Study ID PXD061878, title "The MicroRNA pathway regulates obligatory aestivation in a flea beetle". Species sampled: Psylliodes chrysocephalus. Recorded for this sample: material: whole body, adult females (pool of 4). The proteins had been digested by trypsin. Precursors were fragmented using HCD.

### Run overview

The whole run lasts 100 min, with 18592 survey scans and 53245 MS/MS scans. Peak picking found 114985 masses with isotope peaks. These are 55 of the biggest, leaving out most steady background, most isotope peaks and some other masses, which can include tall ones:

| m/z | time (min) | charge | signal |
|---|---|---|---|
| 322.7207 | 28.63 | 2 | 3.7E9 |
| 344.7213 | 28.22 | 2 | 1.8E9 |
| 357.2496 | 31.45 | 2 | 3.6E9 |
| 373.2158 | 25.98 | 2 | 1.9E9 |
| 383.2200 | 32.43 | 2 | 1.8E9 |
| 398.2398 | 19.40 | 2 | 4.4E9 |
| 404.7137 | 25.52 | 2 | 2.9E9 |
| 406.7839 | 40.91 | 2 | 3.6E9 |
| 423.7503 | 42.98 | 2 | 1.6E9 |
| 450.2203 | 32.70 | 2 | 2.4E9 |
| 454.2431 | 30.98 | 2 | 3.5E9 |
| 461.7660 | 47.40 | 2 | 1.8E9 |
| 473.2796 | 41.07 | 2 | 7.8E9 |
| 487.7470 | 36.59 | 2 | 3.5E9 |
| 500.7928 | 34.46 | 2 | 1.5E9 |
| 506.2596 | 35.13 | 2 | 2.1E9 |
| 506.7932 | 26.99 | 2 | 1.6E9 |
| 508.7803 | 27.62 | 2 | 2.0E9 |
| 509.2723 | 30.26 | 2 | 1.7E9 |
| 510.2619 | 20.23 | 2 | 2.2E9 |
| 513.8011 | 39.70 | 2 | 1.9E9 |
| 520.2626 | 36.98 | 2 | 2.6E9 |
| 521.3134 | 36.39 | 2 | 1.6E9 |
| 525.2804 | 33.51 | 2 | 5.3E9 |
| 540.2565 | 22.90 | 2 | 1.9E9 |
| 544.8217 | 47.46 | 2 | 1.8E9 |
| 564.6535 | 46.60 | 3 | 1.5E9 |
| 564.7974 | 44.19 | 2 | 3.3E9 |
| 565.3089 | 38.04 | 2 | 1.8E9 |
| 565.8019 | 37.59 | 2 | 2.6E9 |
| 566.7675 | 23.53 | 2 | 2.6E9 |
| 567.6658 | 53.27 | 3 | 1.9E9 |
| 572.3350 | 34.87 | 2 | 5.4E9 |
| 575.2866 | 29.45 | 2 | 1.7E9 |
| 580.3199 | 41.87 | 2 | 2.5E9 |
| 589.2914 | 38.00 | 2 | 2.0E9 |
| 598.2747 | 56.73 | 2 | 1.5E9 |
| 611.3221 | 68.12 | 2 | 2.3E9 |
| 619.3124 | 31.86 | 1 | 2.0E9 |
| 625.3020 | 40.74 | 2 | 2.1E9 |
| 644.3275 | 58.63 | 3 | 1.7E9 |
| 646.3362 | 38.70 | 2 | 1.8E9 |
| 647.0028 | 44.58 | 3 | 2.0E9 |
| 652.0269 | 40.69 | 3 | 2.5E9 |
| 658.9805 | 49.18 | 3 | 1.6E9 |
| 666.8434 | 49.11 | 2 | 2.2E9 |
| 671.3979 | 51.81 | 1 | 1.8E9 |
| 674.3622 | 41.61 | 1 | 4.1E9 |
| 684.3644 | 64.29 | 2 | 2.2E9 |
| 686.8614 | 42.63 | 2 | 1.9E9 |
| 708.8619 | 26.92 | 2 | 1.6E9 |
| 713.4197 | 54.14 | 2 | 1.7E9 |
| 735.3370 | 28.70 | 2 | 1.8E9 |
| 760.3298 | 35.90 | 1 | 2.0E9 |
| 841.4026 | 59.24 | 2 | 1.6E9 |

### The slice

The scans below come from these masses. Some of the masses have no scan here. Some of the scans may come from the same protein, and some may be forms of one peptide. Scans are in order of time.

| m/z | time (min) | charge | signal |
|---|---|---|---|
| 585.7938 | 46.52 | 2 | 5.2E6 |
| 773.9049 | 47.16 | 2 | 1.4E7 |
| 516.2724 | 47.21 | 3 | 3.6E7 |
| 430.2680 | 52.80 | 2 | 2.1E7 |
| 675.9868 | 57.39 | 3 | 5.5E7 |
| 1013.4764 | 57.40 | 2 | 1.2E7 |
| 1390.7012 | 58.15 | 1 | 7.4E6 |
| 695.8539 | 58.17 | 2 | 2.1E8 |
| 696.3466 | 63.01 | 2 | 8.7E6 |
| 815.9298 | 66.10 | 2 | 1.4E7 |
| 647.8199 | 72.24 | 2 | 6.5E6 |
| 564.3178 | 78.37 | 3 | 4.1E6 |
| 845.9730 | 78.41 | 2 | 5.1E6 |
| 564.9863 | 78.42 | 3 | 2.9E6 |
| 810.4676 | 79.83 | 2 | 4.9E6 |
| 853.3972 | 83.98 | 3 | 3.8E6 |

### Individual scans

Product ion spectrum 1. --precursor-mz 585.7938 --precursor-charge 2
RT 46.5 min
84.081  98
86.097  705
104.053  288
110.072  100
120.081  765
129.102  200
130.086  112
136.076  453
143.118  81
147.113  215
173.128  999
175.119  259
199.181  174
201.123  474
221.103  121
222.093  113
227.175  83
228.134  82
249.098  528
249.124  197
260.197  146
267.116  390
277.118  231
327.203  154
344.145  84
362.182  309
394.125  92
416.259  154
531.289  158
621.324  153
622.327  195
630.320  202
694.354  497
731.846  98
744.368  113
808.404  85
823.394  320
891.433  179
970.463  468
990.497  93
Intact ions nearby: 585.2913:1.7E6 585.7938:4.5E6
Peptide candidates:
1. SLFEYDQLR, probability 0.99
Source protein: Inositol polyphosphate-related phosphatase domain-containing protein (PSYICH_LOCUS587, A0A9P0CH28)
Ions assigned: 175.119 = y1, 416.259 = y3, 531.289 = y4, 694.354 = y5, 823.394 = y6, 970.463 = y7, 201.123 = b2, 173.128 = a2, 249.124 = internal FE-CO, 277.118 = internal FE, 86.097 = immonium L/I, 120.081 = immonium F, 136.076 = immonium Y

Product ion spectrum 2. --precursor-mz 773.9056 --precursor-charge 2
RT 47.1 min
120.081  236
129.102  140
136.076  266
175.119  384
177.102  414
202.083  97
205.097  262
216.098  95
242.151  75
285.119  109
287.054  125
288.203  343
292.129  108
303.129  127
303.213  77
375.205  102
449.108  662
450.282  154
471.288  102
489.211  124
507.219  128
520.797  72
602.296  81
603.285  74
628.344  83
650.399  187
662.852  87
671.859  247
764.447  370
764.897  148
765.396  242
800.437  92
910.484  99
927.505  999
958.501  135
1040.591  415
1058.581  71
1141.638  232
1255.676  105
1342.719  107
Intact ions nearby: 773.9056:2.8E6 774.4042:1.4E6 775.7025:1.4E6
Peptide candidates:
1. GFSNTIYNSIFKR, probability 0.99
Source protein: Complex III subunit 9 (PSYICH_LOCUS9784, A0A9P0D172)
Ions assigned: 175.119 = y1, 303.213 = y2, 450.282 = y3, 650.399 = y5, 764.447 = y6, 927.505 = y7, 1040.591 = y8, 520.797 = y8^2, 1141.638 = y9, 1255.676 = y10, 628.344 = y10^2, 1342.719 = y11, 671.859 = y11^2, 205.097 = b2, 292.129 = b3, 507.219 = b5, 910.484 = y7-NH3, 662.852 = y11-H2O^2, 489.211 = b5-H2O, 602.296 = b6-H2O, 177.102 = a2, 764.897 = parent-H2O^2, 765.396 = parent-NH3^2, 202.083 = internal SN, 216.098 = internal NT, 285.119 = internal SNT-H2O, 303.129 = internal SNT, 120.081 = immonium F, 136.076 = immonium Y

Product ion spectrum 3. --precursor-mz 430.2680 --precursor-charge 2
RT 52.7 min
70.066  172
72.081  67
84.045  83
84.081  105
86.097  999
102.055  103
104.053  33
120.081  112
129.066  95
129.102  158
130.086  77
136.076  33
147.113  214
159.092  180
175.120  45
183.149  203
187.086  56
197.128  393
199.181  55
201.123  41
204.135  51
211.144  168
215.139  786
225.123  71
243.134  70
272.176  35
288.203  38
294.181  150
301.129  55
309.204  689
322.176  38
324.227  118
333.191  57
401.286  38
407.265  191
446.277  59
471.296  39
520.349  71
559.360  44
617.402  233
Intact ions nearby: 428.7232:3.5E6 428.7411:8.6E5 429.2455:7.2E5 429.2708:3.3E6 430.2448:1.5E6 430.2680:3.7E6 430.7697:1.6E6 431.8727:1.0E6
Peptide candidates:
1. EIPILFK, probability 0.90
Source protein: Uncharacterized protein (PSYICH_LOCUS1212, A0A9P0G2X2)
Ions assigned: 147.113 = y1, 294.181 = y2, 407.265 = y3, 520.349 = y4, 617.402 = y5, 309.204 = y5^2, 243.134 = b2, 129.102 = y1-H2O, 130.086 = y1-NH3, 225.123 = b2-H2O, 322.176 = b3-H2O, 102.055 = a1, 215.139 = a2, 183.149 = internal IP-CO, 211.144 = internal IP, 324.227 = internal IPI, 471.296 = internal PILF, 70.066 = immonium P, 84.045 = immonium E-H2O, 84.081 = immonium K-NH3, 86.097 = immonium L/I, 120.081 = immonium F

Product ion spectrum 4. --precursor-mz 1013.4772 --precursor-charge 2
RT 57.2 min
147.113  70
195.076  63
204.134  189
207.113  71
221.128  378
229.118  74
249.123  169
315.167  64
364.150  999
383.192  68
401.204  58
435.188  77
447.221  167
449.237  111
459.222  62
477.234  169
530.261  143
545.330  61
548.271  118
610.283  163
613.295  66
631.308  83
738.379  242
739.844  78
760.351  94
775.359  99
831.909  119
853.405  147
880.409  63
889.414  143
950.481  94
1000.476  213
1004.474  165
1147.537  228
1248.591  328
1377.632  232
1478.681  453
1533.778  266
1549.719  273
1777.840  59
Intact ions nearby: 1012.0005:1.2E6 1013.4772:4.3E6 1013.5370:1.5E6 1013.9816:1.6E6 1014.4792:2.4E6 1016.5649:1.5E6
Peptide candidates:
1. TFDLATETFFDKYNEGK, probability 0.99
Source protein: Complex III subunit 9 (PSYICH_LOCUS9784, A0A9P0D172)
Ions assigned: 147.113 = y1, 204.134 = y2, 447.221 = y4, 610.283 = y5, 738.379 = y6, 853.405 = y7, 1000.476 = y8, 1147.537 = y9, 1248.591 = y10, 1377.632 = y11, 1478.681 = y12, 739.844 = y12^2, 1549.719 = y13, 775.359 = y13^2, 831.909 = y14^2, 1777.840 = y15, 889.414 = y15^2, 249.123 = b2, 364.150 = b3, 477.234 = b4, 548.271 = b5, 315.167 = y3-H2O, 880.409 = y15-H2O^2, 459.222 = b4-H2O, 530.261 = b5-H2O, 631.308 = b6-H2O, 760.351 = b7-H2O, 221.128 = a2, 449.237 = a4, 1004.474 = parent-H2O^2, 229.118 = internal DL, 401.204 = internal DLAT

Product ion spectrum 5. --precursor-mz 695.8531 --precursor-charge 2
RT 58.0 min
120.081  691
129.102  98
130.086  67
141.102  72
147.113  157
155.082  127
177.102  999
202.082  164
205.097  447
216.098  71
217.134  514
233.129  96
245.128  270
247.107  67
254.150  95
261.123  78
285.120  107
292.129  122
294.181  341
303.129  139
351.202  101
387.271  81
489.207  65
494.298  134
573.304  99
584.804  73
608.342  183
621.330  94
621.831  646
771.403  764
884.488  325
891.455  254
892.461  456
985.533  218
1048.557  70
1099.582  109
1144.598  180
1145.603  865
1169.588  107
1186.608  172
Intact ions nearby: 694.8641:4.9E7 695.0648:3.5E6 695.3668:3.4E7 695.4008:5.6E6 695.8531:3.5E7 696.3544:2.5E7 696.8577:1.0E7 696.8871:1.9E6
Against scan 2, the neutral mass is about 156.11 Da lighter. Recurring here: that scan's b2 and b3. Moved by the same mass: scan 2's y2 to 147.113 (y1 here), y3 to 294.181 (y2 here), y5 to 494.298 (y4 here), y6 to 608.342 (y5 here), y7 to 771.403 (y6 here).
Peptide candidates:
1. GFSNTIYNSIFK, probability 0.99
Source protein: Complex III subunit 9 (PSYICH_LOCUS9784, A0A9P0D172)
Ions assigned: 147.113 = y1, 294.181 = y2, 494.298 = y4, 608.342 = y5, 771.403 = y6, 884.488 = y7, 985.533 = y8, 1099.582 = y9, 1186.608 = y10, 205.097 = b2, 292.129 = b3, 129.102 = y1-H2O, 130.086 = y1-NH3, 1169.588 = y10-NH3, 584.804 = y10-H2O^2, 489.207 = b5-H2O, 177.102 = a2, 202.082 = internal SN, 216.098 = internal NT, 285.120 = internal SNT-H2O, 303.129 = internal SNT, 120.081 = immonium F

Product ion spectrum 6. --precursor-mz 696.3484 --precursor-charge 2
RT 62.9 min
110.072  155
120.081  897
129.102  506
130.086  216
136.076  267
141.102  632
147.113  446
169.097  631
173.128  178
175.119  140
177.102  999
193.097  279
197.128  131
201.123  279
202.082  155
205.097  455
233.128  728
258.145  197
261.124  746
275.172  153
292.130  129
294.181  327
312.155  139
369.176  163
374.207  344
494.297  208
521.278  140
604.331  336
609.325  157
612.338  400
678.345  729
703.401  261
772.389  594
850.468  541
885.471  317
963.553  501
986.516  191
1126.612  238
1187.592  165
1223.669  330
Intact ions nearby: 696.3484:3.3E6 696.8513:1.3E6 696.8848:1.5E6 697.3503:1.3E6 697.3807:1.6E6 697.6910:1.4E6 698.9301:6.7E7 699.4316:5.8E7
Against scan 5, this peptide measures about 0.99 Da heavier. Recurring here: that scan's b2, b3, y1, y2 and y4. Moved by the same mass: that scan's y5 to 609.325, y6 to 772.389, y7 to 885.471, y8 to 986.516, y10 to 1187.592.
Peptide candidates:
1. GFSNTIYN[+0.9840]SIFK, probability 0.99
Source protein: Complex III subunit 9 (PSYICH_LOCUS9784, A0A9P0D172)
Ions assigned: 147.113 = y1, 294.181 = y2, 494.297 = y4, 609.325 = y5, 772.389 = y6, 885.471 = y7, 986.516 = y8, 1187.592 = y10, 205.097 = b2, 292.130 = b3, 129.102 = y1-H2O, 130.086 = y1-NH3, 177.102 = a2, 120.081 = immonium F, 136.076 = immonium Y

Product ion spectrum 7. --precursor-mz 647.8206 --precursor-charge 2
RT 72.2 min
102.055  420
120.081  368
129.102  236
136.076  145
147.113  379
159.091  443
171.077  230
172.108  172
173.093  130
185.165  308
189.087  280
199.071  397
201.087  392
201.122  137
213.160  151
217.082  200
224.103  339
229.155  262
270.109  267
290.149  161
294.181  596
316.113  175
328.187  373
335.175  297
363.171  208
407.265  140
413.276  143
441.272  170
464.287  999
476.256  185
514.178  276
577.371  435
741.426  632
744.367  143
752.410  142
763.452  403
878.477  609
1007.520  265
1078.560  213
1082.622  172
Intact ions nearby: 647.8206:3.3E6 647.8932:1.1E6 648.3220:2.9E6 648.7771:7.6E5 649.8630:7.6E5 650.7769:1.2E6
Peptide candidates:
1. ESAEDWIGLFK, probability 0.99
Source protein: Inositol polyphosphate-related phosphatase domain-containing protein (PSYICH_LOCUS587, A0A9P0CH28)
Ions assigned: 147.113 = y1, 294.181 = y2, 407.265 = y3, 464.287 = y4, 577.371 = y5, 763.452 = y6, 878.477 = y7, 1007.520 = y8, 1078.560 = y9, 217.082 = b2, 129.102 = y1-H2O, 199.071 = b2-H2O, 270.109 = b3-H2O, 514.178 = b5-H2O, 102.055 = a1, 189.087 = a2, 173.093 = internal AE-CO, 201.087 = internal AE, 316.113 = internal AED, 120.081 = immonium F, 159.091 = immonium W
Further peaks fit a co-eluting peptide: LVDIIPLLNER (2+), giving 213.160 = b2, 328.187 = b3, 441.272 = b4, 741.426 = y6, 1082.622 = y9

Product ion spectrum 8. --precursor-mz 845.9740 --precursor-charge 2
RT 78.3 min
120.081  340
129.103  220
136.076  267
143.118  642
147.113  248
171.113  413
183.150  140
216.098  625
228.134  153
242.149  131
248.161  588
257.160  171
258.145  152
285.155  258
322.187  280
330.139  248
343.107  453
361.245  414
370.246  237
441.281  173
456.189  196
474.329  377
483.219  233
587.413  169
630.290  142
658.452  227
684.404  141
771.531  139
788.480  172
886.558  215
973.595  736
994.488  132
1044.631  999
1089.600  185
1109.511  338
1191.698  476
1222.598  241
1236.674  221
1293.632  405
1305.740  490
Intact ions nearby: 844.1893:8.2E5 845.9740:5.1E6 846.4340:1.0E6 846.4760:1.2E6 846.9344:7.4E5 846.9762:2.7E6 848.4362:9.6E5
Peptide candidates:
1. GISQNFASDIALLITK, probability 0.99
Source protein: Uncharacterized protein (PSYICH_LOCUS1212, A0A9P0G2X2)
Ions assigned: 147.113 = y1, 248.161 = y2, 361.245 = y3, 474.329 = y4, 587.413 = y5, 658.452 = y6, 771.531 = y7, 886.558 = y8, 973.595 = y9, 1044.631 = y10, 1191.698 = y11, 1305.740 = y12, 171.113 = b2, 258.145 = b3, 129.103 = y1-H2O, 483.219 = b5-NH3, 630.290 = b6-NH3, 143.118 = a2, 216.098 = internal SQ, 330.139 = internal SQN, 120.081 = immonium F

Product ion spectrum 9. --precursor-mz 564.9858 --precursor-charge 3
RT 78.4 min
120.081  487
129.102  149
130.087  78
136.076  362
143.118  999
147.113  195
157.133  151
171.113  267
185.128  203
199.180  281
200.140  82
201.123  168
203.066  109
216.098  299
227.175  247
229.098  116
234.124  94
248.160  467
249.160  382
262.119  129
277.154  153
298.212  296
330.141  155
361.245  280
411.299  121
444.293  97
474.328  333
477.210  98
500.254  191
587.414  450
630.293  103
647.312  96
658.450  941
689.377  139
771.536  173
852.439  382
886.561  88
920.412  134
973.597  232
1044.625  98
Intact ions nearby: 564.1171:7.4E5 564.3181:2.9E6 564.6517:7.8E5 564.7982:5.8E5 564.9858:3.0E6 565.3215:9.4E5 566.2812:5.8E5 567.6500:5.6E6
Peptide candidates:
1. GISQNFASDIALLITK picked at isotope +2, probability 0.99
Source protein: Uncharacterized protein (PSYICH_LOCUS1212, A0A9P0G2X2)
Ions assigned: 147.113 = y1, 248.160 = y2, 361.245 = y3, 474.328 = y4, 587.414 = y5, 658.450 = y6, 771.536 = y7, 886.561 = y8, 973.597 = y9, 1044.625 = y10, 171.113 = b2, 647.312 = b6, 920.412 = b9, 129.102 = y1-H2O, 130.087 = y1-NH3, 630.293 = b6-NH3, 143.118 = a2, 157.133 = internal IA-CO, 185.128 = internal IA, 199.180 = internal LL-CO, 201.123 = internal IS, 203.066 = internal SD, 216.098 = internal SQ, 227.175 = internal LL, 234.124 = internal NF-CO, 262.119 = internal NF, 298.212 = internal IAL, 330.141 = internal SQN, 411.299 = internal IALL, 477.210 = internal SQNF, 120.081 = immonium F

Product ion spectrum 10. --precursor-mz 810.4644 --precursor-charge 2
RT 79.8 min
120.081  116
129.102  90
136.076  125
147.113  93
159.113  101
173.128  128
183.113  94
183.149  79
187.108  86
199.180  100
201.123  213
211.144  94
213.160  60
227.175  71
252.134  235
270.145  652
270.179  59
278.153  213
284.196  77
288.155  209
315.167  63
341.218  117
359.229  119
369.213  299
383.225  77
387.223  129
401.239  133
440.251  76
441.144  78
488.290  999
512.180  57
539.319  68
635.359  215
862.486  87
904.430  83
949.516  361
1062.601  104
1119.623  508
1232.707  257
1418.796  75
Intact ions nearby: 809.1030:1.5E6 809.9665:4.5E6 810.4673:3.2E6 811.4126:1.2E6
Peptide candidates:
1. VTSVLGISNLFPIMK picked at isotope +1, probability 0.99
Source protein: Inositol polyphosphate-related phosphatase domain-containing protein (PSYICH_LOCUS587, A0A9P0CH28)
Ions assigned: 147.113 = y1, 278.153 = y2, 488.290 = y4, 635.359 = y5, 862.486 = y7, 949.516 = y8, 1062.601 = y9, 1119.623 = y10, 1232.707 = y11, 1418.796 = y13, 201.123 = b2, 288.155 = b3, 387.223 = b4, 129.102 = y1-H2O, 183.113 = b2-H2O, 270.145 = b3-H2O, 369.213 = b4-H2O, 539.319 = b6-H2O, 173.128 = a2, 359.229 = a4, 159.113 = internal SV-CO, 183.149 = internal PI-CO, 187.108 = internal SV, 211.144 = internal PI, 213.160 = internal VL, 270.179 = internal VLG, 284.196 = internal LGI, 315.167 = internal ISN, 401.239 = internal TSVL, 120.081 = immonium F

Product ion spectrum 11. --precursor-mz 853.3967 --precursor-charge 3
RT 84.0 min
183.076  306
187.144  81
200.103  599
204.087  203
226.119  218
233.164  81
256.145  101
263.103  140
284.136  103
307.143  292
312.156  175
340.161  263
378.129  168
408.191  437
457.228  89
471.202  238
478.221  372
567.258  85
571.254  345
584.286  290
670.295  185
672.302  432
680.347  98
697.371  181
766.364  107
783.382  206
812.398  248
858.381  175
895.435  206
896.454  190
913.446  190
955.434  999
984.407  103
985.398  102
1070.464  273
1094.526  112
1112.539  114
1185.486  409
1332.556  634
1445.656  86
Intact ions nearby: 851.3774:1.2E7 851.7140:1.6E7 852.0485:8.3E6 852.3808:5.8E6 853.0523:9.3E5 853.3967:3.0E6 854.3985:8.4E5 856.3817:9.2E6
Peptide candidates:
1. AQPQNMLLDTLFDDPWTYTC[+57.0215]K picked at isotope +1, probability 0.99
Source protein: Inositol polyphosphate-related phosphatase domain-containing protein (PSYICH_LOCUS587, A0A9P0CH28)
Ions assigned: 307.143 = y2, 408.191 = y3, 571.254 = y4, 672.302 = y5, 858.381 = y6, 955.434 = y7, 478.221 = y7^2, 1070.464 = y8, 1185.486 = y9, 1332.556 = y10, 200.103 = b2, 670.295 = b6, 783.382 = b7, 1112.539 = b10, 183.076 = b2-NH3, 1094.526 = b10-H2O, 226.119 = internal QP, 256.145 = internal PW-CO, 263.103 = internal FD, 284.136 = internal PW, 340.161 = internal PQN, 378.129 = internal FDD, 471.202 = internal PQNM, 584.286 = internal PQNML, 697.371 = internal PQNMLL

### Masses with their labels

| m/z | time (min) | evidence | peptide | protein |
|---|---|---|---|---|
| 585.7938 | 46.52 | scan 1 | SLFEYDQLR | Inositol polyphosphate-related phosphatase domain-containing protein (A0A9P0CH28) |
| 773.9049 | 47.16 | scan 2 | GFSNTIYNSIFKR | Complex III subunit 9 (A0A9P0D172) |
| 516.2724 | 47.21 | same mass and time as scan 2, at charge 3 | GFSNTIYNSIFKR | Complex III subunit 9 (A0A9P0D172) |
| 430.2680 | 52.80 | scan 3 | EIPILFK | Uncharacterized protein (A0A9P0G2X2) |
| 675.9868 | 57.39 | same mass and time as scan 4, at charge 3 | TFDLATETFFDKYNEGK | Complex III subunit 9 (A0A9P0D172) |
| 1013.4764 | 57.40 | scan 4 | TFDLATETFFDKYNEGK | Complex III subunit 9 (A0A9P0D172) |
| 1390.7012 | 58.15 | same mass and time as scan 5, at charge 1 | GFSNTIYNSIFK | Complex III subunit 9 (A0A9P0D172) |
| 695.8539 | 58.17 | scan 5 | GFSNTIYNSIFK | Complex III subunit 9 (A0A9P0D172) |
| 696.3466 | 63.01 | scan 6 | GFSNTIYN[+0.9840]SIFK | Complex III subunit 9 (A0A9P0D172) |
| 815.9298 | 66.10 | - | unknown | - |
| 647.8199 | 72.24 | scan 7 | ESAEDWIGLFK | Inositol polyphosphate-related phosphatase domain-containing protein (A0A9P0CH28) |
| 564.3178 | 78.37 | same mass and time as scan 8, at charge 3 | GISQNFASDIALLITK | Uncharacterized protein (A0A9P0G2X2) |
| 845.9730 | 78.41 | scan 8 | GISQNFASDIALLITK | Uncharacterized protein (A0A9P0G2X2) |
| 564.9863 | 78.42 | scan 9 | GISQNFASDIALLITK picked at isotope +2 | Uncharacterized protein (A0A9P0G2X2) |
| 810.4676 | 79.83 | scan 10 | VTSVLGISNLFPIMK picked at isotope +1 | Inositol polyphosphate-related phosphatase domain-containing protein (A0A9P0CH28) |
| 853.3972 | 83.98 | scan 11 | AQPQNMLLDTLFDDPWTYTC[+57.0215]K picked at isotope +1 | Inositol polyphosphate-related phosphatase domain-containing protein (A0A9P0CH28) |

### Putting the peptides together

- Scans 1, 7, 10 and 11: 4 peptides of Inositol polyphosphate-related phosphatase domain-containing protein (PSYICH_LOCUS587, A0A9P0CH28). These scans cover residues 49-69, 210-218, 357-367 and 432-446 of its 450 residues.
- Scans 2, 4, 5 and 6: 3 peptides of Complex III subunit 9 (PSYICH_LOCUS9784, A0A9P0D172). These scans cover residues 2-14 and 32-48 of its 58 residues.
- Scans 3, 8 and 9: 2 peptides of Uncharacterized protein (PSYICH_LOCUS1212, A0A9P0G2X2). These scans cover residues 272-287 and 335-341 of its 431 residues.